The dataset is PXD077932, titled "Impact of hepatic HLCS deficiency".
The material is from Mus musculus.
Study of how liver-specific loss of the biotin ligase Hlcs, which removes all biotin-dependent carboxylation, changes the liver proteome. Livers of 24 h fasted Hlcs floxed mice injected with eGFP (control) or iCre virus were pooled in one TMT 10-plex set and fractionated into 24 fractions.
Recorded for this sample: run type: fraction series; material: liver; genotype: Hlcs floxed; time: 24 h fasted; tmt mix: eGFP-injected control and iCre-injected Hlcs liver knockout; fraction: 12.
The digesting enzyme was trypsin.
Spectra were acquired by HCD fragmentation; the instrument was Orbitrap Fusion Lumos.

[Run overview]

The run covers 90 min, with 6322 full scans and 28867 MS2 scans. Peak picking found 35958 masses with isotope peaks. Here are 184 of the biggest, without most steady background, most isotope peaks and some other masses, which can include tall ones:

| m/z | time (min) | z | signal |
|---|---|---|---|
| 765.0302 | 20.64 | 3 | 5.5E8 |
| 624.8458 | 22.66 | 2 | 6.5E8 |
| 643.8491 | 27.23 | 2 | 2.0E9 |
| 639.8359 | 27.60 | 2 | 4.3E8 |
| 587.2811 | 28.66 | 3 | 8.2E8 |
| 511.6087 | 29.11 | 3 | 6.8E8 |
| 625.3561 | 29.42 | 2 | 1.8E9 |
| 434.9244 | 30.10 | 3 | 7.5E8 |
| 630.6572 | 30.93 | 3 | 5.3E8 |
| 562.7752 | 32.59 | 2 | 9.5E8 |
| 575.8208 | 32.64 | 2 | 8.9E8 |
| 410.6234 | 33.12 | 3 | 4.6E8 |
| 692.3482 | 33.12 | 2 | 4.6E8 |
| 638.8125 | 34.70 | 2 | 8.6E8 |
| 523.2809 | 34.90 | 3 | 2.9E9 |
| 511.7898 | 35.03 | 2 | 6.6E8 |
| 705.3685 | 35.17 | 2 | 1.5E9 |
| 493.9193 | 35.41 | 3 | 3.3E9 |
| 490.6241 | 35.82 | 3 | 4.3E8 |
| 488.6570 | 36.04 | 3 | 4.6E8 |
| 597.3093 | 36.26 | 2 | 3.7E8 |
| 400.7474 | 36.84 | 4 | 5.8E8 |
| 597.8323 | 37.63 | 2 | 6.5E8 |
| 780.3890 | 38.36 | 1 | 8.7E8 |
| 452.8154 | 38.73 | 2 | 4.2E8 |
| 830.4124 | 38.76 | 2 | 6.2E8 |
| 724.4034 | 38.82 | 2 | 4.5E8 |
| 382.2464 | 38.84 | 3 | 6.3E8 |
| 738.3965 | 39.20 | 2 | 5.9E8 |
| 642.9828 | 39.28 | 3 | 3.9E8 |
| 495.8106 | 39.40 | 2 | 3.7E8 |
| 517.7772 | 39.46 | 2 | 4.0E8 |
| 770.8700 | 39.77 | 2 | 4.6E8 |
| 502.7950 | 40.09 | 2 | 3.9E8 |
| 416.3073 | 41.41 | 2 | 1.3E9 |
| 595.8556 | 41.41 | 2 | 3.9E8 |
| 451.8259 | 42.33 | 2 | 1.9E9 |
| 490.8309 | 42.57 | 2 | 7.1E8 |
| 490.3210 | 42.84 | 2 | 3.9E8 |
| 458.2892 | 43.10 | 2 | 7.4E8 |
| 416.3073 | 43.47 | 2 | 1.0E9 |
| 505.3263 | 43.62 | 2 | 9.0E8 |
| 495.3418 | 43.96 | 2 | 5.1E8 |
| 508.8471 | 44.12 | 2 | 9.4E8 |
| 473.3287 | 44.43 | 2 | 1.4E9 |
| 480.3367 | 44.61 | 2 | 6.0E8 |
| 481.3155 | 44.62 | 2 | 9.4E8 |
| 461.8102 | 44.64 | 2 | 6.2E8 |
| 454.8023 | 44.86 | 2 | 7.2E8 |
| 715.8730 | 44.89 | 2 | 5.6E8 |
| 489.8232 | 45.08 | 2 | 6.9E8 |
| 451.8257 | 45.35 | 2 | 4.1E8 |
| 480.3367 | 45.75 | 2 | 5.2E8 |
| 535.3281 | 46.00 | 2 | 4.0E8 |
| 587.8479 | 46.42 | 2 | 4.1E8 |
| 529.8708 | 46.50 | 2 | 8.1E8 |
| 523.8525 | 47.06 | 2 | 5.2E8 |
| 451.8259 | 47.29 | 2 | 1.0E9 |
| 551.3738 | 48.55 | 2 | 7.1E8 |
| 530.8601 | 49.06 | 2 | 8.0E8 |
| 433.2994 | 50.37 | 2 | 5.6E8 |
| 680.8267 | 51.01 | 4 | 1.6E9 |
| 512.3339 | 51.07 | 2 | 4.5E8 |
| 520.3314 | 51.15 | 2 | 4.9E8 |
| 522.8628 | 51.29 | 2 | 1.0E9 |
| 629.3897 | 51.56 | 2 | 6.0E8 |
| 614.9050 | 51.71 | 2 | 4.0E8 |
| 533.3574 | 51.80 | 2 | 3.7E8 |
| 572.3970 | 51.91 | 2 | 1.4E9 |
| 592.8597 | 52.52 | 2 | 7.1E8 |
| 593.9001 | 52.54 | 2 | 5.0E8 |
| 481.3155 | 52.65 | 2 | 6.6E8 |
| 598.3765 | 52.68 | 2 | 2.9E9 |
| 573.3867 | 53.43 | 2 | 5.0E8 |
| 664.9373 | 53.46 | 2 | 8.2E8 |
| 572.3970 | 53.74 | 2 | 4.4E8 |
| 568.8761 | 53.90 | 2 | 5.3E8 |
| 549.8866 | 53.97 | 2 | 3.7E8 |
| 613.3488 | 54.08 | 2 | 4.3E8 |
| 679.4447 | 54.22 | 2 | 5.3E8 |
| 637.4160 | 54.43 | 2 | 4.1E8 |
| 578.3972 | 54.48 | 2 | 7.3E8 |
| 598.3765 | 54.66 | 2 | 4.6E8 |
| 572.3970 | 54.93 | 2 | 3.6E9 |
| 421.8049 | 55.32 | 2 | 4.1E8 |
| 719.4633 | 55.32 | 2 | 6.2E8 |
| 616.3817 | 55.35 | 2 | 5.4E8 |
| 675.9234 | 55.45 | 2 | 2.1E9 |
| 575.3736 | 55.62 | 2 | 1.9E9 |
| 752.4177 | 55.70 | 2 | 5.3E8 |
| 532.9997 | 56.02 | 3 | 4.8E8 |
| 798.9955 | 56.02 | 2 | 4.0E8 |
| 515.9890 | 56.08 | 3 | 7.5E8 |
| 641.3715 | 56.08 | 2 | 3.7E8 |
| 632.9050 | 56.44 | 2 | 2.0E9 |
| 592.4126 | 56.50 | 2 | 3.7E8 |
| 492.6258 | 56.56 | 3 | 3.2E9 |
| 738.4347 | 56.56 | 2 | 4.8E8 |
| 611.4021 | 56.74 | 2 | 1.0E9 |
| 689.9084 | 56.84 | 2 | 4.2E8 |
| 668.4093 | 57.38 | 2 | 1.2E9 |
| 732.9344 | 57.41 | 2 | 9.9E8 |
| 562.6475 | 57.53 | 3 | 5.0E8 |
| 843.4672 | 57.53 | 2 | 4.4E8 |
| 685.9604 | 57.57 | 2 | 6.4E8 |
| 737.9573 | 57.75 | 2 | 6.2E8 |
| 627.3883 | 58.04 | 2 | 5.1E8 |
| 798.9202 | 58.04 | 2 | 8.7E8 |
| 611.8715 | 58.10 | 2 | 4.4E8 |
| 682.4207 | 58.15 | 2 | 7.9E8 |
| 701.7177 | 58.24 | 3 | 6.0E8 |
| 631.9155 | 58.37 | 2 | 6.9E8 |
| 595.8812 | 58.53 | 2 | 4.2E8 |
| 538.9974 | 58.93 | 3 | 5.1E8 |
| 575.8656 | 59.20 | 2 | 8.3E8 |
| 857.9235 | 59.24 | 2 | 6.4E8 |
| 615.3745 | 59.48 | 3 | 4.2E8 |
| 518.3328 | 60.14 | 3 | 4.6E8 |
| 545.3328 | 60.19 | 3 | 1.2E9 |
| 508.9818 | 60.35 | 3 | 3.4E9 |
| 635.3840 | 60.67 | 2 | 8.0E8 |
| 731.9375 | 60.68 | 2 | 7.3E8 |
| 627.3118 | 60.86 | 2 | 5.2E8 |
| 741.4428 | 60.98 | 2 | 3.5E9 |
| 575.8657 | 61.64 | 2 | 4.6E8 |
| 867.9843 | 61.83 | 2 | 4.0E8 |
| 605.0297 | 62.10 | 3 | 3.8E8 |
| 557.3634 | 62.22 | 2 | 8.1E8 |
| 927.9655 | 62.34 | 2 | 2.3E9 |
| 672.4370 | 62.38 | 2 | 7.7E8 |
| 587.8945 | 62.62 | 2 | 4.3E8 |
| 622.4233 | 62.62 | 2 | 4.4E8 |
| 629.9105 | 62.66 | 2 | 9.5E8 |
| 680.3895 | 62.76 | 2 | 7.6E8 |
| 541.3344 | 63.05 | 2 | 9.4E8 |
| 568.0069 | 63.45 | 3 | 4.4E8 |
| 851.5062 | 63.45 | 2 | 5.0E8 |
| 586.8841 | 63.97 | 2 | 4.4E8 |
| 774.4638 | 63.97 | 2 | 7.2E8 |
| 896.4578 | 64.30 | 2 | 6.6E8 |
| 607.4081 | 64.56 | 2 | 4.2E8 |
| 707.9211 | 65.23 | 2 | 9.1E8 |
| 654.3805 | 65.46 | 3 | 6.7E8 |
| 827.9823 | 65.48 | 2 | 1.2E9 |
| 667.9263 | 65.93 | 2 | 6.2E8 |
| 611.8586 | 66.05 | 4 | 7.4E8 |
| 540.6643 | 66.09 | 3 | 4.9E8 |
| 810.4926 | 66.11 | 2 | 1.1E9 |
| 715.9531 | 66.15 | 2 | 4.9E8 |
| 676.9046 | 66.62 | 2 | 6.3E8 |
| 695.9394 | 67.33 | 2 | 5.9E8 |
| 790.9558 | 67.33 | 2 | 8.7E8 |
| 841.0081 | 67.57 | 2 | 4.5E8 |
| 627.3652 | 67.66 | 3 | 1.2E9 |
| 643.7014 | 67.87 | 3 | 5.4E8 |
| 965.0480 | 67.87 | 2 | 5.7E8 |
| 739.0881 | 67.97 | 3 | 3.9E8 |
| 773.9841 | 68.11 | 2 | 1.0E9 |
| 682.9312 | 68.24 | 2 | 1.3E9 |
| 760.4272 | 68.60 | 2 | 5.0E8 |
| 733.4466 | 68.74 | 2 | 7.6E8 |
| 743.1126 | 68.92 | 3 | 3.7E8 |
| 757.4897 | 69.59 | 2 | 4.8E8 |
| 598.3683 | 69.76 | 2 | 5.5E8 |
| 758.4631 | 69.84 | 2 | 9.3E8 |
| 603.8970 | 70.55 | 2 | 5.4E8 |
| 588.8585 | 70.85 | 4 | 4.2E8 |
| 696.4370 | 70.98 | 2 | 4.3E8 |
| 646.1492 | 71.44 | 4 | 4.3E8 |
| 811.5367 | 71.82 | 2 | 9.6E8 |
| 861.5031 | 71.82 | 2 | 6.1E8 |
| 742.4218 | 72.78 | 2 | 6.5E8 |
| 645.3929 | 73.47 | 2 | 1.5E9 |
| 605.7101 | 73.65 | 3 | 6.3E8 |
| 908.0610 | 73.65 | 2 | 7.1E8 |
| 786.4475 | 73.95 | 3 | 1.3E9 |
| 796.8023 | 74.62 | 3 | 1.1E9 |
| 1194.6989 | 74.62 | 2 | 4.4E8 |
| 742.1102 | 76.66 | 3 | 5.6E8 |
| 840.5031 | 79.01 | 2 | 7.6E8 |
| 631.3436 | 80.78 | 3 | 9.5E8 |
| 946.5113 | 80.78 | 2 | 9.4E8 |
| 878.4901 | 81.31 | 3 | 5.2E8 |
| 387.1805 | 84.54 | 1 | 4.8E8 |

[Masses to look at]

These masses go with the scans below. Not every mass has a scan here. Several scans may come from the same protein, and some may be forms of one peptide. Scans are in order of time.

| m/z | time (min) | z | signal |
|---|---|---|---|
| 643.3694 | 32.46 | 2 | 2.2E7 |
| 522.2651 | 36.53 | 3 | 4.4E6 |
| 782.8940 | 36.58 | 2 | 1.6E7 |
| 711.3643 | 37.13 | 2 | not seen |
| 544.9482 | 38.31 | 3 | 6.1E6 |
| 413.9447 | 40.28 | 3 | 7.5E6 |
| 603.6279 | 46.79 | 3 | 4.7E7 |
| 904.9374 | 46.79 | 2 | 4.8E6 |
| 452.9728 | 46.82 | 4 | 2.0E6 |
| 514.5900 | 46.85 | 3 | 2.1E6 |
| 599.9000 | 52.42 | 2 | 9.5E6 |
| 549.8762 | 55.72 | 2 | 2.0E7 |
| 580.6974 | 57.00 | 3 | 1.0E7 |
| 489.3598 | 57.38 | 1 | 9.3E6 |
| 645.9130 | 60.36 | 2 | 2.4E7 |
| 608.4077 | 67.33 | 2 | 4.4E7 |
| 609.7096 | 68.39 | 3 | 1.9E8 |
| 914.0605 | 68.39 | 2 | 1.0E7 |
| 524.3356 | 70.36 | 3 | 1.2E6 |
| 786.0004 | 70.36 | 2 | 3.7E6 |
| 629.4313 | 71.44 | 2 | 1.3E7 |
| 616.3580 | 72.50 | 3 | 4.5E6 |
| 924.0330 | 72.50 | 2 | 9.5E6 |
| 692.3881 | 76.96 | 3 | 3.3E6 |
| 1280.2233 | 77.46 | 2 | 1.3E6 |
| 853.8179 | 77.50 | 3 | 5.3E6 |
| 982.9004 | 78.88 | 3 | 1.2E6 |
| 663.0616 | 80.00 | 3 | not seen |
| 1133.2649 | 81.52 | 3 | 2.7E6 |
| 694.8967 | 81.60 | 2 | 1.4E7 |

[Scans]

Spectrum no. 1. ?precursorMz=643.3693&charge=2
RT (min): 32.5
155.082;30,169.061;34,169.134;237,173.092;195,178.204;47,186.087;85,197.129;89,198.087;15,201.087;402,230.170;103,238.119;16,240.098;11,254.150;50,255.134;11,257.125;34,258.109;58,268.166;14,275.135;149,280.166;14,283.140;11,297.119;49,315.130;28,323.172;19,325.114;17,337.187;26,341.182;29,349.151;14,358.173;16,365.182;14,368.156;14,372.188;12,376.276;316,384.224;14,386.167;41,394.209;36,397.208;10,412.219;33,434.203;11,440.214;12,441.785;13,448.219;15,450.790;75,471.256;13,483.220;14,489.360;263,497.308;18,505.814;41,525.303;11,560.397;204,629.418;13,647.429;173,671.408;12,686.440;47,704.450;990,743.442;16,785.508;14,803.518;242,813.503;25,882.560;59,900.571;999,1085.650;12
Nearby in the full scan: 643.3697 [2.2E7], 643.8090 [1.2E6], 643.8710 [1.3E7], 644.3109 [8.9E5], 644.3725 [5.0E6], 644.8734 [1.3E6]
Assigned peaks: 376.276: y1+, 489.360: y2+, 560.397: y3+, 647.429: y4+, 704.450: y5+, 803.518: y6+, 900.571: y7+, 450.790: y7++, 1085.650: y9+, 201.087: b2+, 258.109: b3+, 386.167: b4+, 483.220: b5+, 629.418: y4-H2O+, 686.440: y5-H2O+, 785.508: y6-H2O+, 882.560: y7-H2O+, 441.785: y7-H2O++, 505.814: y8-H2O++, 240.098: b3-H2O+, 368.156: b4-H2O+, 173.092: a2+, 358.173: a4+, 169.134: int(PV-CO), 186.087: int(GQ), 197.129: int(PV), 254.150: int(PVG), 283.140: int(GQP), 297.119: int(EGQ-H2O), 315.130: int(EGQ), 341.182: int(PVGS), 412.219: int(PVGSA), 525.303: int(PVGSAL), 230.170: whole tag
Possible sequences:
1) AEGQPVGSALK(tmt) (confidence 0.99)
From: Leucine-rich PPR motif-containing protein, mitochondrial (Lrpprc, Q6PB66)

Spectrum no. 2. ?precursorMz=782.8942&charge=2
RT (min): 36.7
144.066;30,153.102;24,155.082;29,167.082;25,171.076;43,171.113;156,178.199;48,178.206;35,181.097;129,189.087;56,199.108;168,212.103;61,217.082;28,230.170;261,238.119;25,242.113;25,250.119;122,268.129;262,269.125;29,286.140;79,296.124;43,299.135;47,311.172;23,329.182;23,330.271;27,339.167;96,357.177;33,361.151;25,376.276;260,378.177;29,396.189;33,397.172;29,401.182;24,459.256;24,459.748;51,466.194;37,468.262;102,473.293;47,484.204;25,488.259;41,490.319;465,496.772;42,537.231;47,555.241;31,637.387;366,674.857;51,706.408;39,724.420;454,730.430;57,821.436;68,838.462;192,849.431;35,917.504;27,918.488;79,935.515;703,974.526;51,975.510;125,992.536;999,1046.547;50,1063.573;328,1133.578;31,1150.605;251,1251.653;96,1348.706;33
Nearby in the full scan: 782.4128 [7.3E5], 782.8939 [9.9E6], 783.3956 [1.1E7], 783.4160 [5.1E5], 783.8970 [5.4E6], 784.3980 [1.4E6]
Assigned peaks: 376.276: y1+, 490.319: y2+, 637.387: y3+, 724.420: y4+, 838.462: y5+, 935.515: y6+, 468.262: y6++, 992.536: y7+, 496.772: y7++, 1063.573: y8+, 1150.605: y9+, 1251.653: y10+, 1348.706: y11+, 674.857: y11++, 217.082: b2+, 473.293: y2-NH3+, 706.408: y4-H2O+, 821.436: y5-NH3+, 917.504: y6-H2O+, 918.488: y6-NH3+, 459.256: y6-H2O++, 459.748: y6-NH3++, 974.526: y7-H2O+, 975.510: y7-NH3+, 488.259: y7-NH3++, 1046.547: y8-NH3+, 1133.578: y9-NH3+, 296.124: b3-H2O+, 397.172: b4-H2O+, 484.204: b5-H2O+, 555.241: b6-H2O+, 189.087: a2+, 286.140: a3+, 155.082: int(GP), 171.113: int(TP-CO), 181.097: int(TP-H2O), 199.108: int(TP), 212.103: int(PN), 269.125: int(GPN), 299.135: int(PNS), 357.177: int(PTSA), 230.170: whole tag
Possible sequences:
1) DTPTSAGPNSFNK(tmt) (confidence 0.99)
From: PEST proteolytic signal-containing nuclear protein (Pcnp, Q6P8I4)

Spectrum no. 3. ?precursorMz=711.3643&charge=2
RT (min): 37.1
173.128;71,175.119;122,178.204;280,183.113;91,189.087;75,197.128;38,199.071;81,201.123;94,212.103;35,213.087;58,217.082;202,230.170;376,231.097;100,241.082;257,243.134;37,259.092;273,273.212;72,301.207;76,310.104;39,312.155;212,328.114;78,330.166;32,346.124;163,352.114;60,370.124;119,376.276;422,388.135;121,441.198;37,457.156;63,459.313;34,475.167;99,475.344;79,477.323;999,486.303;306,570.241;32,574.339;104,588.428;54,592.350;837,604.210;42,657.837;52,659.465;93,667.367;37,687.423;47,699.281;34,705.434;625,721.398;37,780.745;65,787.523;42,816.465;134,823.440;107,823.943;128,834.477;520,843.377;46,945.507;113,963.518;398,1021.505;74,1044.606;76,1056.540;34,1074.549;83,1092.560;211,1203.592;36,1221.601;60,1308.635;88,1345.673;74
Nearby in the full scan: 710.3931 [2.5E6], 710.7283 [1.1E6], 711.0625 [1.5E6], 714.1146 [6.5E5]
Assigned peaks: 376.276: y1+, 477.323: y2+, 592.350: y3+, 705.434: y4+, 834.477: y5+, 963.518: y6+, 1092.560: y7+, 1221.601: y8+, 1308.635: y9+, 201.123: b2+, 330.166: b3+, 459.313: y2-H2O+, 574.339: y3-H2O+, 687.423: y4-H2O+, 816.465: y5-H2O+, 945.507: y6-H2O+, 1074.549: y7-H2O+, 1203.592: y8-H2O+, 183.113: b2-H2O+, 312.155: b3-H2O+, 441.198: b4-H2O+, 570.241: b5-H2O+, 699.281: b6-H2O+, 173.128: a2+, 189.087: int(SE-CO), 199.071: int(SE-H2O), 217.082: int(SE), 231.097: int(EE-CO), 241.082: int(EE-H2O), 243.134: int(EL), 259.092: int(EE), 328.114: int(SEE-H2O), 346.124: int(SEE), 370.124: int(EEE-H2O), 388.135: int(EEE), 475.167: int(SEEE), 230.170: whole tag
Possible sequences:
1) ISEEEELDTK(tmt) (confidence 0.99)
From: Astrocytic phosphoprotein PEA-15 (Pea15, Q62048)

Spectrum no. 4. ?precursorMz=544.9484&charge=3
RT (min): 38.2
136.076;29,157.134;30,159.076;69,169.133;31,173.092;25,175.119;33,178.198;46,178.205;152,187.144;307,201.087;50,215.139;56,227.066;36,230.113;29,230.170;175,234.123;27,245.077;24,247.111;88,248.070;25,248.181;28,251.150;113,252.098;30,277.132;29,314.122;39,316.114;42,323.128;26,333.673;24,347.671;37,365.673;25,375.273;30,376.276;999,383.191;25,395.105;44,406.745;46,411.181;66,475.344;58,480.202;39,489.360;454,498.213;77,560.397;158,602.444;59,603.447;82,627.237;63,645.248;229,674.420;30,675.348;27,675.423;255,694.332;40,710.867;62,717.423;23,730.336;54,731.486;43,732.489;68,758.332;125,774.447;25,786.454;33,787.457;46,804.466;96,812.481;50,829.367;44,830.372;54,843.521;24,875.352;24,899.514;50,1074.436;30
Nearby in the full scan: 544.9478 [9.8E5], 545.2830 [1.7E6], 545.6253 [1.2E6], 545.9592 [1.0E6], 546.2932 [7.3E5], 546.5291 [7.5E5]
Assigned peaks: 376.276: y1+, 489.360: y2+, 560.397: y3+, 675.423: y4+, 804.466: y5+, 251.150: b2+, 411.181: b3+, 498.213: b4+, 645.248: b5+, 323.128: b5++, 758.332: b6+, 829.367: b7+, 786.454: y5-H2O+, 480.202: b4-H2O+, 627.237: b5-H2O+, 314.122: b5-H2O++, 694.332: b6-CH4SO+, 730.336: a6+, 173.092: int(AE-CO), 201.087: int(AE), 227.066: int(ED-H2O), 245.077: int(ED), 248.070: int(C(cam)S), 316.114: int(AED), 395.105: int(C(cam)SM(ox)), 230.170: whole tag
Possible sequences:
1) LHC(cam)SM(ox)LAEDAIK(tmt) (confidence 0.99)
From: Iron-sulfur cluster assembly enzyme ISCU (Iscu, Q9D7P6)

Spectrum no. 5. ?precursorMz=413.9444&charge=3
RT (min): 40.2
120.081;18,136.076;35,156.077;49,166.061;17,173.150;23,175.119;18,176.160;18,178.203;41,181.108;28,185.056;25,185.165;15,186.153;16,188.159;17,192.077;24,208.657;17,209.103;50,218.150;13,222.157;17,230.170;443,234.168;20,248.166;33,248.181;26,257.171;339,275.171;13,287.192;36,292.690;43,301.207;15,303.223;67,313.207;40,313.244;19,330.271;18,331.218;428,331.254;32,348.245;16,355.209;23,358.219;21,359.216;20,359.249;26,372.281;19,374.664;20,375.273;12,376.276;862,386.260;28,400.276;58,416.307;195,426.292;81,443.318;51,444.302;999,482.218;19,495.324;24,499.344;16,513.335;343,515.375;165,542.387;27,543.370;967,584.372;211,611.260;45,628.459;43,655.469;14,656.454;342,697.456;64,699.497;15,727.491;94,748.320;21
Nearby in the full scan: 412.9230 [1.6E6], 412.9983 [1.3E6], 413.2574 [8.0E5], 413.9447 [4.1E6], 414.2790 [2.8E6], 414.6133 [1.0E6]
Assigned peaks: 376.276: y1+, 513.335: y2+, 257.171: y2++, 584.372: y3+, 292.690: y3++, 697.456: y4+, 331.218: b1+, 444.302: b2+, 543.370: b3+, 656.454: b4+, 727.491: b5+, 359.249: y1-NH3+, 495.324: y2-H2O+, 426.292: b2-H2O+, 303.223: a1+, 416.307: a2+, 515.375: a3+, 628.459: a4+, 699.497: a5+, 181.108: int(AH-CO), 209.103: int(AH), 230.170: whole tag
Possible sequences:
1) (tmt)-TIVIAHK(tmt) (confidence 0.45)
2) (tmt)-TIIVAHK(tmt) (confidence 0.15)
Two adjacent residues could be the other way round.

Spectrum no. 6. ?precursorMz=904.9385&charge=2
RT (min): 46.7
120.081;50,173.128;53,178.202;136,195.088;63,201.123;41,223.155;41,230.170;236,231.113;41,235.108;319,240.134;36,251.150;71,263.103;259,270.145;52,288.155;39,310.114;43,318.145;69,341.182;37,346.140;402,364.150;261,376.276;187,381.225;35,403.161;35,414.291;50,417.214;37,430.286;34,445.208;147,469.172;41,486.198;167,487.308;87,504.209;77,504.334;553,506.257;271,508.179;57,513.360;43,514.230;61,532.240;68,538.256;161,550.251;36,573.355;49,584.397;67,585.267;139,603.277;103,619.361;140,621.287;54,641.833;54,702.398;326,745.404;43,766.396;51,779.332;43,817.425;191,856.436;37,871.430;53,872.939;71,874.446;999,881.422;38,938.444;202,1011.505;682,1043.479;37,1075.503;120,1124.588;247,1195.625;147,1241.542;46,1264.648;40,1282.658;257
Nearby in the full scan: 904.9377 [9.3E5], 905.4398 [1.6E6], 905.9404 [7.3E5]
Assigned peaks: 376.276: y1+, 504.334: y2+, 619.361: y3+, 766.396: y4+, 881.422: y5+, 938.444: y6+, 1075.503: y7+, 538.256: y7++, 263.103: b2+, 364.150: b3+, 550.251: b5+, 621.287: b6+, 871.430: b8+, 1043.479: b10+, 487.308: y2-NH3+, 702.398: y4-CH4SO+, 817.425: y5-CH4SO+, 874.446: y6-CH4SO+, 1011.505: y7-CH4SO+, 506.257: y7-CH4SO++, 1124.588: y8-CH4SO+, 1195.625: y9-CH4SO+, 1282.658: y10-CH4SO+, 346.140: b3-H2O+, 445.208: b4-H2O+, 532.240: b5-H2O+, 603.277: b6-H2O+, 1241.542: b12-CH4SO+, 235.108: a2+, 872.939: prec-CH4SO++, 270.145: int(TVS-H2O), 288.155: int(TVS), 310.114: int(HGD), 120.081: F immonium, 230.170: whole tag
Possible sequences:
1) DFTVSALHGDM(ox)DQK(tmt) (confidence 0.99)
From: Eukaryotic initiation factor 4A-II (Eif4a2, P10630)

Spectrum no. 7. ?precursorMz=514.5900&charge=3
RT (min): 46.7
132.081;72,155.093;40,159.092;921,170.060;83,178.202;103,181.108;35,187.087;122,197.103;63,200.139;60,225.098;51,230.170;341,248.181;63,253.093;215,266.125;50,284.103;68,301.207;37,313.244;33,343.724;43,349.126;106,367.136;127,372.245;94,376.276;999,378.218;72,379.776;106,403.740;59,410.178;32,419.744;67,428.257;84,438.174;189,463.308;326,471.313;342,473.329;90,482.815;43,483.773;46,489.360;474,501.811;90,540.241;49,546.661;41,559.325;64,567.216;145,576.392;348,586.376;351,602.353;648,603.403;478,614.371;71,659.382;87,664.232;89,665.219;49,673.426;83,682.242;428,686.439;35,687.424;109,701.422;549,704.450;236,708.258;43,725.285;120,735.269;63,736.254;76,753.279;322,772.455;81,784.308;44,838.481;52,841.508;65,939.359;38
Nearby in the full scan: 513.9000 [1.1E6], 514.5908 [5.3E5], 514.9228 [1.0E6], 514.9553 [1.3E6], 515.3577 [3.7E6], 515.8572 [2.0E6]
Assigned peaks: 376.276: y1+, 489.360: y2+, 603.403: y3+, 253.093: b2+, 367.136: b3+, 438.174: b4+, 567.216: b5+, 682.242: b6+, 753.279: b7+, 939.359: b8+, 586.376: y3-NH3+, 772.455: y4-NH3+, 349.126: b3-H2O+, 664.232: b6-H2O+, 665.219: b6-NH3+, 735.269: b7-H2O+, 736.254: b7-NH3+, 225.098: a2+, 410.178: a4+, 725.285: a7+, 159.092: W immonium, 230.170: whole tag
Possible sequences:
1) HDNAEDAWNLK(tmt) (confidence 0.99)
From: Leucine-rich PPR motif-containing protein, mitochondrial (Lrpprc, Q6PB66)

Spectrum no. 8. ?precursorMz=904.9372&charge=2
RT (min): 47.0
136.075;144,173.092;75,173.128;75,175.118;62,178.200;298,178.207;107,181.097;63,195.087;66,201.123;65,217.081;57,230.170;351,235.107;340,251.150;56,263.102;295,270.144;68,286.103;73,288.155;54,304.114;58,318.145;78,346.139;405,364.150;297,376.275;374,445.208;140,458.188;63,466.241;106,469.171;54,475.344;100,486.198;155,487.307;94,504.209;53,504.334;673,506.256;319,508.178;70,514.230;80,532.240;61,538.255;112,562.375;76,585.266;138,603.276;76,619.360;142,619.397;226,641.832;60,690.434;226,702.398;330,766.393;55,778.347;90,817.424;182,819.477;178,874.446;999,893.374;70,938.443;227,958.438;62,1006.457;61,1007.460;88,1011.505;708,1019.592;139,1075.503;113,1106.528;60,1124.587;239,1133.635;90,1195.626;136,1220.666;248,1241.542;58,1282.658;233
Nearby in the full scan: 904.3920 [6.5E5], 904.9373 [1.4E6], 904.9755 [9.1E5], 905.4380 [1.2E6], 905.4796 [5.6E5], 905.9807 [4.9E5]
The same precursor as scan 6 and at about the same time. Shared peaks include scan 6's b3+, y1+, y2+, y3+, y4+, y6+, y7+ and y7++.
Assigned peaks: 376.275: y1+, 504.334: y2+, 619.360: y3+, 766.393: y4+, 938.443: y6+, 1075.503: y7+, 538.255: y7++, 263.102: b2+, 364.150: b3+, 487.307: y2-NH3+, 702.398: y4-CH4SO+, 817.424: y5-CH4SO+, 874.446: y6-CH4SO+, 1011.505: y7-CH4SO+, 506.256: y7-CH4SO++, 1124.587: y8-CH4SO+, 1195.626: y9-CH4SO+, 1282.658: y10-CH4SO+, 346.139: b3-H2O+, 445.208: b4-H2O+, 532.240: b5-H2O+, 603.276: b6-H2O+, 1241.542: b12-CH4SO+, 235.107: a2+, 270.144: int(TVS-H2O), 288.155: int(TVS), 230.170: whole tag
Possible sequences:
1) DFTVSALHGDM(ox)DQK(tmt) (confidence 0.99)
From: Eukaryotic initiation factor 4A-II (Eif4a2, P10630)

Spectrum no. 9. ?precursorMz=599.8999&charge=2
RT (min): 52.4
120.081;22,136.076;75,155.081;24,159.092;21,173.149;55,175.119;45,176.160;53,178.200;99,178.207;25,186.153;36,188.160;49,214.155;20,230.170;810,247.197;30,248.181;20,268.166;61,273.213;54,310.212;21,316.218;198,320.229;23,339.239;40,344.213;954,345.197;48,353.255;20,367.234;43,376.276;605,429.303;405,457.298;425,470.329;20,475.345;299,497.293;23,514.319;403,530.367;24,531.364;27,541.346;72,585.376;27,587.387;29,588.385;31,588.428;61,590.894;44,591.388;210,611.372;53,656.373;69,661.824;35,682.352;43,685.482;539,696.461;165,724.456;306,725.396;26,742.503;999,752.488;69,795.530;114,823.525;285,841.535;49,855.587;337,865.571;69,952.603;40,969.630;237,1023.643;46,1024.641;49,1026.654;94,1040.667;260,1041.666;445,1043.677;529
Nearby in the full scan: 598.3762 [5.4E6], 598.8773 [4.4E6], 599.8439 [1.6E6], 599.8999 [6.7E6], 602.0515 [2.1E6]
Assigned peaks: 376.276: y1+, 475.345: y2+, 588.428: y3+, 685.482: y4+, 742.503: y5+, 855.587: y6+, 344.213: b1+, 457.298: b2+, 514.319: b3+, 611.372: b4+, 724.456: b5+, 823.525: b6+, 497.293: b3-NH3+, 316.218: a1+, 429.303: a2+, 696.461: a5+, 795.530: a6+, 590.894: prec-H2O++, 591.388: prec-NH3++, 155.081: int(GP), 268.166: int(IGP), 310.212: int(PLV), 367.234: int(GPLV), 230.170: whole tag
Possible sequences:
1) (tmt)-NIGPLVK(tmt) (confidence 0.99)
From: NADH-ubiquinone oxidoreductase 75 kDa subunit, mitochondrial (Ndufs1, Q91VD9)

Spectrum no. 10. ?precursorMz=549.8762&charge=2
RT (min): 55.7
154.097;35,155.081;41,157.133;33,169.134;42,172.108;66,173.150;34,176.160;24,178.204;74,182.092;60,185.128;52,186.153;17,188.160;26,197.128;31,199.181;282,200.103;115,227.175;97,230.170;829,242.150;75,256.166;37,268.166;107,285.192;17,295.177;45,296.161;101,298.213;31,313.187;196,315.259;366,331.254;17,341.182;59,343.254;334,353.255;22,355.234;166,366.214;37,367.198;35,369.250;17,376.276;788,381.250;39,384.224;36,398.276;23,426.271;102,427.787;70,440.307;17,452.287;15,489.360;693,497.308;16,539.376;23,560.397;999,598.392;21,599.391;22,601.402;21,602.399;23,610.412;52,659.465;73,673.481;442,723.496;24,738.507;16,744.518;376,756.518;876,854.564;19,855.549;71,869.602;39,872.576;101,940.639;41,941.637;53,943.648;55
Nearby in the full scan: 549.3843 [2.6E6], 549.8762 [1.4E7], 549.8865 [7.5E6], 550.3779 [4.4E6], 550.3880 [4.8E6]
Assigned peaks: 376.276: y1+, 489.360: y2+, 560.397: y3+, 673.481: y4+, 744.518: y5+, 872.576: y6+, 227.175: b2+, 355.234: b3+, 426.271: b4+, 855.549: y6-NH3+, 199.181: a2+, 398.276: a4+, 157.133: int(AL-CO), 172.108: int(QA-CO), 185.128: int(AL), 200.103: int(QA), 242.150: int(IQ), 256.166: int(ALA), 298.213: int(LAL), 313.187: int(IQA), 369.250: int(ALAL), 384.224: int(QALA), 230.170: whole tag
Possible sequences:
1) LIQALALK(tmt) (confidence 0.99)
From: Leucine-rich PPR motif-containing protein, mitochondrial (Lrpprc, Q6PB66)

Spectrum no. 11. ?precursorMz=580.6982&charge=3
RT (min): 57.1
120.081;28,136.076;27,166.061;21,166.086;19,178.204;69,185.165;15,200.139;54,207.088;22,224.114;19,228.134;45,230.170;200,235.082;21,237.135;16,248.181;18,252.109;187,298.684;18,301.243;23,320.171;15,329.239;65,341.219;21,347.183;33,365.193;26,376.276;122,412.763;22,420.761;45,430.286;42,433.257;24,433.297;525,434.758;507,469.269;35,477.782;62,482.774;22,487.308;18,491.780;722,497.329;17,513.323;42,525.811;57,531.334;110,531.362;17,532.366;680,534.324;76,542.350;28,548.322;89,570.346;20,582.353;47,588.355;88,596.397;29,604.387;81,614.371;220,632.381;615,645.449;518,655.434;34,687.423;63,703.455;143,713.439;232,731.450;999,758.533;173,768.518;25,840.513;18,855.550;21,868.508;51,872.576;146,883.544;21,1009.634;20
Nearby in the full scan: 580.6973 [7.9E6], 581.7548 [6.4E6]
Assigned peaks: 376.276: y1+, 433.297: y2+, 532.366: y3+, 645.449: y4+, 758.533: y5+, 872.576: y6+, 1009.634: y7+, 329.239: b1+, 430.286: b2+, 531.334: b3+, 632.381: b4+, 731.450: b5+, 868.508: b6+, 434.758: b6++, 491.780: b7++, 548.322: b8++, 855.550: y6-NH3+, 513.323: b3-H2O+, 614.371: b4-H2O+, 713.439: b5-H2O+, 482.774: b7-H2O++, 301.243: a1+, 604.387: a4+, 703.455: a5+, 840.513: a6+, 200.139: int(NI-CO), 224.114: int(HN-CO), 228.134: int(NI), 237.135: int(VH), 252.109: int(HN), 341.219: int(NII), 365.193: int(HNI), 230.170: whole tag
Possible sequences:
1) (tmt)-VTTTVHNIIVGK(tmt) (confidence 0.99)
From: Oxysterol-binding protein 1 (Osbp, Q3B7Z2)

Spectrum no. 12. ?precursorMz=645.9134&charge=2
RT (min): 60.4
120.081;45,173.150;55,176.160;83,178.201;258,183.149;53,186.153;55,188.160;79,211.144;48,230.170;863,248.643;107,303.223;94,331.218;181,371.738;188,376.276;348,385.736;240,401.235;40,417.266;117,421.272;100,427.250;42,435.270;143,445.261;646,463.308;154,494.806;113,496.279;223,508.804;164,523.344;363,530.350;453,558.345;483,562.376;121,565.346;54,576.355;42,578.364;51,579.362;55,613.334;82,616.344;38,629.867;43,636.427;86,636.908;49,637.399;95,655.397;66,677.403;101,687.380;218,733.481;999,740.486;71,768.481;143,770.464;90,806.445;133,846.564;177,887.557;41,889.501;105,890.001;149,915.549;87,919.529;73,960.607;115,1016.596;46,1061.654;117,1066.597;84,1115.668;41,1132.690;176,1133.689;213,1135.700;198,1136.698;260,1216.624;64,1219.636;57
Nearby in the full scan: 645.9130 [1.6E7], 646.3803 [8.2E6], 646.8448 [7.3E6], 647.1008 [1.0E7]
Assigned peaks: 376.276: y1+, 523.344: y2+, 636.427: y3+, 733.481: y4+, 846.564: y5+, 960.607: y6+, 331.218: b1+, 445.261: b2+, 558.345: b3+, 655.397: b4+, 768.481: b5+, 915.549: b6+, 427.250: b2-H2O+, 303.223: a1+, 417.266: a2+, 530.350: a3+, 740.486: a5+, 887.557: a6+, 636.908: prec-H2O++, 637.399: prec-NH3++, 183.149: int(LP-CO), 211.144: int(LP), 120.081: F immonium, 230.170: whole tag
Possible sequences:
1) (tmt)-TNLPIFK(tmt) (confidence 0.99)
From: Sorting nexin-3 (Snx3, O70492) (or a close relative)

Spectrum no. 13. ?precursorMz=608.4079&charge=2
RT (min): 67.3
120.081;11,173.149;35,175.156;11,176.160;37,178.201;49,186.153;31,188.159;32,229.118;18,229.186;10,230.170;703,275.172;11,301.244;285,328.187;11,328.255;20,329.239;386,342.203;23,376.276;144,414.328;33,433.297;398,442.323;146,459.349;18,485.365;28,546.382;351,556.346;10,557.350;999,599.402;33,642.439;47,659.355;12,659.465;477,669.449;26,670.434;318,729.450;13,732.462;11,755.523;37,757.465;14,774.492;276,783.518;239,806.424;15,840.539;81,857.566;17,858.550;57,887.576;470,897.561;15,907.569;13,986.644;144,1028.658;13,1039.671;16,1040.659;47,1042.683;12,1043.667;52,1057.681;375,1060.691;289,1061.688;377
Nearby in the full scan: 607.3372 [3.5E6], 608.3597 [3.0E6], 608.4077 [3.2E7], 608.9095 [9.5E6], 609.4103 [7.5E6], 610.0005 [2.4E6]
Assigned peaks: 376.276: y1+, 433.297: y2+, 546.382: y3+, 659.465: y4+, 774.492: y5+, 887.576: y6+, 329.239: b1+, 442.323: b2+, 557.350: b3+, 670.434: b4+, 783.518: b5+, 840.539: b6+, 642.439: y4-NH3+, 757.465: y5-NH3+, 301.244: a1+, 414.328: a2+, 755.523: a5+, 599.402: prec-H2O++, 229.118: int(LD), 342.203: int(LDI), 230.170: whole tag
Possible sequences:
1) (tmt)-VLDILGK(tmt) (confidence 0.99)
From: Nicotinamide phosphoribosyltransferase (Nampt, Q99KQ4)

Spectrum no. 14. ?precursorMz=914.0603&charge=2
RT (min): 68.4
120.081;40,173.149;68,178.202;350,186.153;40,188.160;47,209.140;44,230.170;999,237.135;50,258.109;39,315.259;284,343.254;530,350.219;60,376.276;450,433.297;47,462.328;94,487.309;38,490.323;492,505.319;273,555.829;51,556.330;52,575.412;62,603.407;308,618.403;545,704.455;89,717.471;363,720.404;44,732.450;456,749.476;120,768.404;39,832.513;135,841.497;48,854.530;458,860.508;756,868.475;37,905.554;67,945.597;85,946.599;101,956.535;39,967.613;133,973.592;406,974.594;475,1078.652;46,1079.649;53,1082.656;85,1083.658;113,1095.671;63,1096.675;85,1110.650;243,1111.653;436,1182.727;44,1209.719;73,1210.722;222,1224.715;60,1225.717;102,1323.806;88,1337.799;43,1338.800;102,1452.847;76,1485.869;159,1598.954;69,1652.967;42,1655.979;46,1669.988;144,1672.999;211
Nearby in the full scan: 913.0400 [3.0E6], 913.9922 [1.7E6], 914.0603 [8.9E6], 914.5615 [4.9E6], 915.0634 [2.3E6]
Assigned peaks: 376.276: y1+, 505.319: y2+, 618.403: y3+, 717.471: y4+, 854.530: y5+, 967.613: y6+, 1095.671: y7+, 1224.715: y8+, 1337.799: y9+, 343.254: b1+, 490.323: b2+, 603.407: b3+, 732.450: b4+, 860.508: b5+, 973.592: b6+, 1110.650: b7+, 555.829: b7++, 1209.719: b8+, 487.309: y2-H2O+, 1078.652: y7-NH3+, 315.259: a1+, 462.328: a2+, 575.412: a3+, 704.455: a4+, 832.513: a5+, 945.597: a6+, 1082.656: a7+, 905.554: prec-NH3++, 209.140: int(HV-CO), 237.135: int(HV), 258.109: int(EQ), 350.219: int(IHV), 120.081: F immonium, 230.170: whole tag, 556.330: b7++ isotope, 946.599: a6+ isotope, 974.594: b6+ isotope, 1079.649: y7-NH3+ isotope, 1083.658: a7+ isotope, 1096.675: y7+ isotope
Possible sequences:
1) (tmt)-LFLEQIHVLEK(tmt) (confidence 0.99)
From: Major urinary protein 2 (Mup2, P11589)

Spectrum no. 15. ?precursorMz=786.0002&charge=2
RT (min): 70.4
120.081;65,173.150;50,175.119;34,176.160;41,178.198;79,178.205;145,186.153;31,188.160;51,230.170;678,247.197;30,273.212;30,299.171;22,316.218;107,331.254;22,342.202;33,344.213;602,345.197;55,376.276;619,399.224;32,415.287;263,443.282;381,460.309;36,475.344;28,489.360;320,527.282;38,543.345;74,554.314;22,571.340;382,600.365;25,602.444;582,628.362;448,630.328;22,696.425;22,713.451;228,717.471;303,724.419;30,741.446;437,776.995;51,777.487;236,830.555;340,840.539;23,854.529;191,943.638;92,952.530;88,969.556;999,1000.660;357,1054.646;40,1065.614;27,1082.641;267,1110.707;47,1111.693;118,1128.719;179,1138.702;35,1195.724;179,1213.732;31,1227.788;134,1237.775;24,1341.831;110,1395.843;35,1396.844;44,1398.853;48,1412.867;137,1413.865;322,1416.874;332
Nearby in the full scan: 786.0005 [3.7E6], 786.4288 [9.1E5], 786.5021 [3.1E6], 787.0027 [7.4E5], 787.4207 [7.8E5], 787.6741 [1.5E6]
Assigned peaks: 376.276: y1+, 489.360: y2+, 602.444: y3+, 717.471: y4+, 830.555: y5+, 943.638: y6+, 1000.660: y7+, 1128.719: y8+, 1227.788: y9+, 344.213: b1+, 443.282: b2+, 571.340: b3+, 628.362: b4+, 741.446: b5+, 854.529: b6+, 969.556: b7+, 1082.641: b8+, 1195.724: b9+, 1110.707: y8-H2O+, 1111.693: y8-NH3+, 554.314: b3-NH3+, 724.419: b5-NH3+, 952.530: b7-NH3+, 1065.614: b8-NH3+, 316.218: a1+, 415.287: a2+, 543.345: a3+, 600.365: a4+, 713.451: a5+, 1054.646: a8+, 776.995: prec-H2O++, 777.487: prec-NH3++, 299.171: int(QGI), 342.202: int(IID), 399.224: int(GIID), 230.170: whole tag
Possible sequences:
1) (tmt)-NVQGIIDILK(tmt) (confidence 0.99)
From: Leucine-rich PPR motif-containing protein, mitochondrial (Lrpprc, Q6PB66)

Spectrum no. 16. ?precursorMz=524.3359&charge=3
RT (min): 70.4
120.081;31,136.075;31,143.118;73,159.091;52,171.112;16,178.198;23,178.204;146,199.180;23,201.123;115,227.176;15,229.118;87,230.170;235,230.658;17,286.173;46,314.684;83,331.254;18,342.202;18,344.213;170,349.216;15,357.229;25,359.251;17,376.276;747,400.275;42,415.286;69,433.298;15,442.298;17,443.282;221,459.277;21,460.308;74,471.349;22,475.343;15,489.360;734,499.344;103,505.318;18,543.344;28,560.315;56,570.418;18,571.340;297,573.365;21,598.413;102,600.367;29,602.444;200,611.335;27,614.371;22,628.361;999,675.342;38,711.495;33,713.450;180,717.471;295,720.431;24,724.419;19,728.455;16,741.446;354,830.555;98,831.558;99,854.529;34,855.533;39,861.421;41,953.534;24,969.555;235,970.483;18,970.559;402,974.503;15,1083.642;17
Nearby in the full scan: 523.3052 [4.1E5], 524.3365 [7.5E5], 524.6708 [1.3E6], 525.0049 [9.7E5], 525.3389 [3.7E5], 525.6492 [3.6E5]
The same neutral mass as scan 15, in a different charge state and at about the same time. The peaks in common include that scan's b5+, b6+, b7+, y1+, y2+, y3+, y4+ and y5+.
Assigned peaks: 376.276: y1+, 489.360: y2+, 602.444: y3+, 717.471: y4+, 830.555: y5+, 344.213: b1+, 443.282: b2+, 571.340: b3+, 628.361: b4+, 741.446: b5+, 854.529: b6+, 969.555: b7+, 359.251: y1-NH3+, 471.349: y2-H2O+, 611.335: b4-NH3+, 724.419: b5-NH3+, 415.286: a2+, 543.344: a3+, 600.367: a4+, 713.450: a5+, 143.118: int(GI-CO), 171.112: int(GI), 199.180: int(II-CO), 201.123: int(ID-CO), 227.176: int(II), 229.118: int(ID), 342.202: int(IID), 230.170: whole tag, 831.558: y5+ isotope
Possible sequences:
1) (tmt)-NVQGIIDILK(tmt) (confidence 0.99)
From: Leucine-rich PPR motif-containing protein, mitochondrial (Lrpprc, Q6PB66)

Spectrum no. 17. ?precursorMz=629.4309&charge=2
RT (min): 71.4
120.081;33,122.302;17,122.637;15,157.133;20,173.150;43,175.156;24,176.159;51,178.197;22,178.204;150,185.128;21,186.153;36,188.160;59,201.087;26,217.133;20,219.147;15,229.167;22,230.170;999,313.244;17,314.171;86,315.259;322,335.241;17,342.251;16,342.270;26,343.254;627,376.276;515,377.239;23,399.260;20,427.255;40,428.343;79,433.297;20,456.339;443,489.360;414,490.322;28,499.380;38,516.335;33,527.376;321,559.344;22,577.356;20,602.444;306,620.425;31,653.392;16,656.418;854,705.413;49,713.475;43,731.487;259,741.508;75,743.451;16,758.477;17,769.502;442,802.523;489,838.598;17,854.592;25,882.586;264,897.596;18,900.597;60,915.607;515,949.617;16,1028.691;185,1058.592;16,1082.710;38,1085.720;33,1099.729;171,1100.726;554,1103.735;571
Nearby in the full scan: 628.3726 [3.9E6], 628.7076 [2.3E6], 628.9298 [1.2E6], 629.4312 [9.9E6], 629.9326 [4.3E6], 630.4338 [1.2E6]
Assigned peaks: 376.276: y1+, 489.360: y2+, 602.444: y3+, 731.487: y4+, 802.523: y5+, 915.607: y6+, 343.254: b1+, 456.339: b2+, 527.376: b3+, 656.418: b4+, 769.502: b5+, 882.586: b6+, 713.475: y4-H2O+, 897.596: y6-H2O+, 315.259: a1+, 428.343: a2+, 499.380: a3+, 741.508: a5+, 854.592: a6+, 620.425: prec-H2O++, 157.133: int(LA-CO), 185.128: int(LA), 201.087: int(AE), 314.171: int(LAE), 427.255: int(LAEI), 230.170: whole tag
Possible sequences:
1) (tmt)-LLAEILK(tmt) (confidence 0.98)
From: Leucine-rich PPR motif-containing protein, mitochondrial (Lrpprc, Q6PB66) (or a close relative)

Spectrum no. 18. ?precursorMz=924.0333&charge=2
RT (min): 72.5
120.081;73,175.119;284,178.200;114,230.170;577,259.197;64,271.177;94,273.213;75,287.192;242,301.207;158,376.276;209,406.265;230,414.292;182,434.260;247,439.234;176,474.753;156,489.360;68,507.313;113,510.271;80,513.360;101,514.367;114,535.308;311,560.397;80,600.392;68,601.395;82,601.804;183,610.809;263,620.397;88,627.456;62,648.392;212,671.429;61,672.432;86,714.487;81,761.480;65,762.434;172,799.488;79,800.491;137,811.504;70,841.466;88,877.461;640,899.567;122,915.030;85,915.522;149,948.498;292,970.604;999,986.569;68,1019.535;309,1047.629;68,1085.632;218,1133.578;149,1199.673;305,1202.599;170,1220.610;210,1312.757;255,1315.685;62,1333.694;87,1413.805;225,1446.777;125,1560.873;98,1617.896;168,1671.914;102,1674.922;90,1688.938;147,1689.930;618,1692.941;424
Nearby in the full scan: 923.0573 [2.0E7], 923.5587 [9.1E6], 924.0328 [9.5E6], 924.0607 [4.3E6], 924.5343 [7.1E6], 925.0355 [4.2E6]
Assigned peaks: 175.119: y1+, 514.367: y4+, 627.456: y5+, 714.487: y6+, 899.567: y8+, 970.604: y9+, 1085.632: y10+, 1199.673: y11+, 1312.757: y12+, 1413.805: y13+, 1560.873: y14+, 287.192: b1+, 434.260: b2+, 535.308: b3+, 648.392: b4+, 762.434: b5+, 877.461: b6+, 948.498: b7+, 1019.535: b8+, 1133.578: b9+, 1220.610: b10+, 1333.694: b11+, 1446.777: b12+, 271.177: y2-NH3+, 811.504: y7-NH3+, 1202.599: b10-H2O+, 1315.685: b11-H2O+, 259.197: a1+, 406.265: a2+, 507.313: a3+, 620.397: a4+, 915.030: prec-H2O++, 915.522: prec-NH3++, 120.081: F immonium, 230.170: whole tag
Possible sequences:
1) (tmt)-GFTLNDAANSLLIIR (confidence 0.99)
From: Leucine-rich PPR motif-containing protein, mitochondrial (Lrpprc, Q6PB66)

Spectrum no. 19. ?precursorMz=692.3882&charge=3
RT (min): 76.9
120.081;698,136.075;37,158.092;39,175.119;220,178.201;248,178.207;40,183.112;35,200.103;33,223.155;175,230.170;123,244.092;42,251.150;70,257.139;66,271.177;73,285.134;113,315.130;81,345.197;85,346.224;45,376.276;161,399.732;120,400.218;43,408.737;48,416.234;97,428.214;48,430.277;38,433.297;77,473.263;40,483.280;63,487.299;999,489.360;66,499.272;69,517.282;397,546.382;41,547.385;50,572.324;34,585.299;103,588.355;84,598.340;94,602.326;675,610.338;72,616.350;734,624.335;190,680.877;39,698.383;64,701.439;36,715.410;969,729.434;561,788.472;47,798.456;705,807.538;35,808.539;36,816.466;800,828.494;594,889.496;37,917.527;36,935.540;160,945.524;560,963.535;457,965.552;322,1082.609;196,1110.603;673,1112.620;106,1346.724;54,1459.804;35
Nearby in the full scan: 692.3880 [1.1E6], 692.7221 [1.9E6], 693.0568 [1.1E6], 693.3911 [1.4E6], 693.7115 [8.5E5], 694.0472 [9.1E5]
Assigned peaks: 175.119: y1+, 430.277: y4+, 487.299: y5+, 602.326: y6+, 715.410: y7+, 828.494: y8+, 965.552: y9+, 483.280: y9++, 1112.620: y10+, 1346.724: y12+, 1459.804: y13+, 345.197: b1+, 416.234: b2+, 517.282: b3+, 616.350: b4+, 729.434: b5+, 816.466: b6+, 963.535: b7+, 1110.603: b8+, 624.335: b9++, 680.877: b10++, 158.092: y1-NH3+, 271.177: y2-NH3+, 585.299: y6-NH3+, 698.383: y7-NH3+, 499.272: b3-H2O+, 598.340: b4-H2O+, 798.456: b6-H2O+, 945.524: b7-H2O+, 588.355: a4+, 701.439: a5+, 788.472: a6+, 935.540: a7+, 1082.609: a8+, 200.103: int(GAA), 223.155: int(HI-CO), 244.092: int(N(deam)GA), 251.150: int(HI), 257.139: int(FH-CO), 285.134: int(FH), 315.130: int(N(deam)GAA), 120.081: F immonium, 230.170: whole tag
Possible sequences:
1) (tmt)-DATVLSFFHILN(deam)GAALR (confidence 0.99)
From: Leucine-rich PPR motif-containing protein, mitochondrial (Lrpprc, Q6PB66)

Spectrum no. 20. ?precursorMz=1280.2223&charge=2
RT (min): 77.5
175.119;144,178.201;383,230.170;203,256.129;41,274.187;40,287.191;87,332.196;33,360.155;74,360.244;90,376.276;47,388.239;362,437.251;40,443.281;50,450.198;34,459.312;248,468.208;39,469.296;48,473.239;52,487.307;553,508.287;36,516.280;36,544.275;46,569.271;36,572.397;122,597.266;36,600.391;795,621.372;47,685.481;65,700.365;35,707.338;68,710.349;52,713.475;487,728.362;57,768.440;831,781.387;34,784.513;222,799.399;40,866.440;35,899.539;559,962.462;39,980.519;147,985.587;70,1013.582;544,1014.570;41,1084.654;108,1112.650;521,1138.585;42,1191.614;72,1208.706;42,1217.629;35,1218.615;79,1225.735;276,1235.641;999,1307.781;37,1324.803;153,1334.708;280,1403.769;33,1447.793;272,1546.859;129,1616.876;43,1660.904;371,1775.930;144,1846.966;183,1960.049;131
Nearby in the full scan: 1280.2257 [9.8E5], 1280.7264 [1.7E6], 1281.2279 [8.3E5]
Assigned peaks: 175.119: y1+, 274.187: y2+, 437.251: y3+, 508.287: y4+, 621.372: y5+, 768.440: y6+, 980.519: y8+, 1138.585: y10+, 1235.641: y11+, 1334.708: y12+, 1447.793: y13+, 1546.859: y14+, 1660.904: y15+, 1775.930: y16+, 1846.966: y17+, 1960.049: y18+, 287.191: b1+, 388.239: b2+, 487.307: b3+, 600.391: b4+, 713.475: b5+, 784.513: b6+, 899.539: b7+, 1013.582: b8+, 1112.650: b9+, 1225.735: b10+, 1324.803: b11+, 866.440: y7-NH3+, 1217.629: y11-H2O+, 1218.615: y11-NH3+, 469.296: b3-H2O+, 1208.706: b10-NH3+, 1307.781: b11-NH3+, 360.244: a2+, 459.312: a3+, 572.397: a4+, 685.481: a5+, 985.587: a8+, 1084.654: a9+, 256.129: int(PGT), 332.196: int(FLA), 360.155: int(PDF), 468.208: int(PGTPD), 473.239: int(PDFL), 544.275: int(PDFLA), 707.338: int(PDFLAY), 230.170: whole tag
Possible sequences:
1) (tmt)-GTVLLADNVIVPGTPDFLAYVR (confidence 0.99)
From: Catechol O-methyltransferase (Comt, O88587)

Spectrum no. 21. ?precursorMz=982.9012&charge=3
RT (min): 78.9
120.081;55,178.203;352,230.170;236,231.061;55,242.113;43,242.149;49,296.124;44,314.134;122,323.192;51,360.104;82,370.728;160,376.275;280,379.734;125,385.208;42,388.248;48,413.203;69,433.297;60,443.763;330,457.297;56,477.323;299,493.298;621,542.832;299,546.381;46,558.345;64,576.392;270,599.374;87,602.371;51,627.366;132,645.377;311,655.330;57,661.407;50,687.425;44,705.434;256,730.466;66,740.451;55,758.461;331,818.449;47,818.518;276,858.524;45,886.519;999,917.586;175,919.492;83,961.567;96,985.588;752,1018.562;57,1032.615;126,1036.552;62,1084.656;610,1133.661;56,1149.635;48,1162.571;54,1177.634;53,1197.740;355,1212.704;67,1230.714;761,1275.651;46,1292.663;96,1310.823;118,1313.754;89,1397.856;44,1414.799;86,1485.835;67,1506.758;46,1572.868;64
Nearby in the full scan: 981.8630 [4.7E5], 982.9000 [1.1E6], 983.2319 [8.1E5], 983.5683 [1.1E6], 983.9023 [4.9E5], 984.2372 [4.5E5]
Assigned peaks: 376.275: y1+, 477.323: y2+, 576.392: y3+, 705.434: y4+, 818.518: y5+, 917.586: y6+, 1032.615: y7+, 1133.661: y8+, 1230.714: y9+, 457.297: b2+, 558.345: b3+, 645.377: b4+, 758.461: b5+, 886.519: b6+, 985.588: b7+, 1084.656: b8+, 1197.740: b9+, 1310.823: b10+, 1397.856: b11+, 687.425: y4-H2O+, 1212.704: y9-H2O+, 1313.754: y10-CH4SO+, 1414.799: y11-CH4SO+, 1485.835: y12-CH4SO+, 1572.868: y13-CH4SO+, 627.366: b4-H2O+, 740.451: b5-H2O+, 730.466: a5+, 858.524: a6+, 961.567: prec-CH4SO+++, 242.149: int(IQ), 296.124: int(PTD-H2O), 314.134: int(PTD), 413.203: int(PTDV), 655.330: int(PTDVLE), 230.170: whole tag
Possible sequences:
1) (tmt)-LNTSIQVVLLSATM(ox)PTDVLEVTK(tmt) (confidence 0.99)
From: Eukaryotic initiation factor 4A-II (Eif4a2, P10630)

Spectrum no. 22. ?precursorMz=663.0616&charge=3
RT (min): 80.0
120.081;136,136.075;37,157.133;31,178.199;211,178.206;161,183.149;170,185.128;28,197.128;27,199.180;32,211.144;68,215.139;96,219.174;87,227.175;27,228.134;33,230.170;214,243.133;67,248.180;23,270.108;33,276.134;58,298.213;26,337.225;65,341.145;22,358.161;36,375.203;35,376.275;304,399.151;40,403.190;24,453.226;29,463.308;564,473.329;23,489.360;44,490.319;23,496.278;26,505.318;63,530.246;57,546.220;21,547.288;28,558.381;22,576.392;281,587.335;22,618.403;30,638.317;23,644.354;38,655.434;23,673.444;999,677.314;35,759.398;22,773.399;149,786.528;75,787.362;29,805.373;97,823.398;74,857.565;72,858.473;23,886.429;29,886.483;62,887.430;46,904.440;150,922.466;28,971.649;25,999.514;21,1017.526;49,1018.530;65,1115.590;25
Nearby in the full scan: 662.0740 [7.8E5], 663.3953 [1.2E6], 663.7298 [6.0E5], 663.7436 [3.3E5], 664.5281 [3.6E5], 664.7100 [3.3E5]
Assigned peaks: 376.275: y1+, 463.308: y2+, 576.392: y3+, 673.444: y4+, 337.225: y4++, 786.528: y5+, 857.565: y6+, 243.133: b2+, 358.161: b3+, 530.246: b5+, 677.314: b6+, 805.373: b7+, 904.440: b8+, 1017.526: b9+, 558.381: y3-H2O+, 655.434: y4-H2O+, 787.362: b7-H2O+, 886.429: b8-H2O+, 999.514: b9-H2O+, 215.139: a2+, 157.133: int(LA-CO), 183.149: int(LP-CO), 185.128: int(LA), 199.180: int(LL-CO), 211.144: int(LP), 227.175: int(LL), 228.134: int(QV), 276.134: int(FQ), 298.213: int(LLA), 375.203: int(FQV), 120.081: F immonium, 230.170: whole tag
Possible sequences:
1) LEDTAFQVLLALPLSK(tmt) (confidence 0.99)
From: Leucine-rich PPR motif-containing protein, mitochondrial (Lrpprc, Q6PB66)

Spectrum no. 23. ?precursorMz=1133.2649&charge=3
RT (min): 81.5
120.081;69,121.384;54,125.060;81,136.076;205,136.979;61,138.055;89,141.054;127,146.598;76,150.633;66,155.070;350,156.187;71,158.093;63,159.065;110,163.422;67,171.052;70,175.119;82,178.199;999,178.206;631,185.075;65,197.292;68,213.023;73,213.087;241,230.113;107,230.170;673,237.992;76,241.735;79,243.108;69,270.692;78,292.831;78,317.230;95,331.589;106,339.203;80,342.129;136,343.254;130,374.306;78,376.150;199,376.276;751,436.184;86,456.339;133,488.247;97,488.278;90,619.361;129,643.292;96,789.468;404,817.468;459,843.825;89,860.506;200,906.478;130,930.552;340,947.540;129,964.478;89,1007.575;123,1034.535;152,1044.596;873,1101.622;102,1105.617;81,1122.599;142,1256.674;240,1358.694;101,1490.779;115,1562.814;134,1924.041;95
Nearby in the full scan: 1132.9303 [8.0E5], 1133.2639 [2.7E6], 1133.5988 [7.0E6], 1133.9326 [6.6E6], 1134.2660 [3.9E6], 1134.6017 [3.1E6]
Assigned peaks: 376.276: y1+, 619.361: y3+, 789.468: y5+, 860.506: y6+, 1007.575: y7+, 1122.599: y8+, 343.254: b1+, 456.339: b2+, 817.468: b5+, 930.552: b6+, 1044.596: b7+, 1256.674: b9+, 1490.779: b11+, 376.150: int(PDY), 120.081: F immonium, 136.076: Y immonium, 230.170: whole tag
Possible sequences:
1) (tmt)-LLTMEINPDYAAITQQMLDFAGLQDK(tmt) (confidence 0.99)
From: Catechol O-methyltransferase (Comt, O88587)

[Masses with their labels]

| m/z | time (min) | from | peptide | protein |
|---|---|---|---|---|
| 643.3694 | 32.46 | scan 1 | AEGQPVGSALK(tmt) | Lrpprc |
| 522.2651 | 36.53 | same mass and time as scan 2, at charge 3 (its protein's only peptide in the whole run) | DTPTSAGPNSFNK(tmt) | Pcnp (rests on one peptide) |
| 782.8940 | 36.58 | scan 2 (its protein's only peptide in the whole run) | DTPTSAGPNSFNK(tmt) | Pcnp (rests on one peptide) |
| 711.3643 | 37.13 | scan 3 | ISEEEELDTK(tmt) | Pea15 |
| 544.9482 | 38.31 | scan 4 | LHC(cam)SM(ox)LAEDAIK(tmt) | Iscu |
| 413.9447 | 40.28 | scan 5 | (tmt)-TIVIAHK(tmt) (only a guess) | - |
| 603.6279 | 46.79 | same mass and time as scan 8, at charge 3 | DFTVSALHGDM(ox)DQK(tmt) | Eif4a2 |
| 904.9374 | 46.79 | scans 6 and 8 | DFTVSALHGDM(ox)DQK(tmt) | Eif4a2 |
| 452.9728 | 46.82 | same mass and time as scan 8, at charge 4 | DFTVSALHGDM(ox)DQK(tmt) | Eif4a2 |
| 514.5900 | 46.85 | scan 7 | HDNAEDAWNLK(tmt) | Lrpprc |
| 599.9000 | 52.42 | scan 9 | (tmt)-NIGPLVK(tmt) | Ndufs1 |
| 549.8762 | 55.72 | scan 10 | LIQALALK(tmt) | Lrpprc |
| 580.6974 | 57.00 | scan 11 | (tmt)-VTTTVHNIIVGK(tmt) | Osbp |
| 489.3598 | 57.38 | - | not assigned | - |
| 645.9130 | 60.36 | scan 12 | (tmt)-TNLPIFK(tmt) | Snx3 (or a close relative) |
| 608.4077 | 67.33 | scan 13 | (tmt)-VLDILGK(tmt) | Nampt |
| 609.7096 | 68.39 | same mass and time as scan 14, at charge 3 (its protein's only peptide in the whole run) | (tmt)-LFLEQIHVLEK(tmt) | Mup2 (rests on one peptide) |
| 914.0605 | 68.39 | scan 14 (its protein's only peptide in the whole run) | (tmt)-LFLEQIHVLEK(tmt) | Mup2 (rests on one peptide) |
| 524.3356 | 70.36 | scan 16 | (tmt)-NVQGIIDILK(tmt) | Lrpprc |
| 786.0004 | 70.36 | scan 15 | (tmt)-NVQGIIDILK(tmt) | Lrpprc |
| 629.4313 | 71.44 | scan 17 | (tmt)-LLAEILK(tmt) | Lrpprc (or a close relative) |
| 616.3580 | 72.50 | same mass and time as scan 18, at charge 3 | (tmt)-GFTLNDAANSLLIIR | Lrpprc |
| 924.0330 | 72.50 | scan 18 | (tmt)-GFTLNDAANSLLIIR | Lrpprc |
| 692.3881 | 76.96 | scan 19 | (tmt)-DATVLSFFHILN(deam)GAALR | Lrpprc |
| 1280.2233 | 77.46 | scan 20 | (tmt)-GTVLLADNVIVPGTPDFLAYVR | Comt |
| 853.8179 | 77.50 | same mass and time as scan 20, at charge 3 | (tmt)-GTVLLADNVIVPGTPDFLAYVR | Comt |
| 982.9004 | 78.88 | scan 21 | (tmt)-LNTSIQVVLLSATM(ox)PTDVLEVTK(tmt) | Eif4a2 |
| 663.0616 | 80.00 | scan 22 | LEDTAFQVLLALPLSK(tmt) | Lrpprc |
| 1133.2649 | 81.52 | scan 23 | (tmt)-LLTMEINPDYAAITQQMLDFAGLQDK(tmt) | Comt |
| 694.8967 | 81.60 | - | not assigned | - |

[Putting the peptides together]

- Scans 1, 7, 10, 15, 16, 17, 18, 19 and 22: 8 peptides of Leucine-rich PPR motif-containing protein, mitochondrial (Lrpprc, Q6PB66). These scans cover residues 349-364, 453-462, 672-682, 723-733, 782-798, 994-1000, 1098-1112 and 1144-1151 of its 1392 residues. 1 of the peptides could also come from a close relative.
- Scans 6, 8 and 21: 2 peptides of Eukaryotic initiation factor 4A-II (Eif4a2, P10630). These scans cover residues 204-226 and 297-310 of its 407 residues.
- Scans 20 and 23: 2 peptides of Catechol O-methyltransferase (Comt, O88587). These scans cover residues 129-154 and 206-227 of its 265 residues.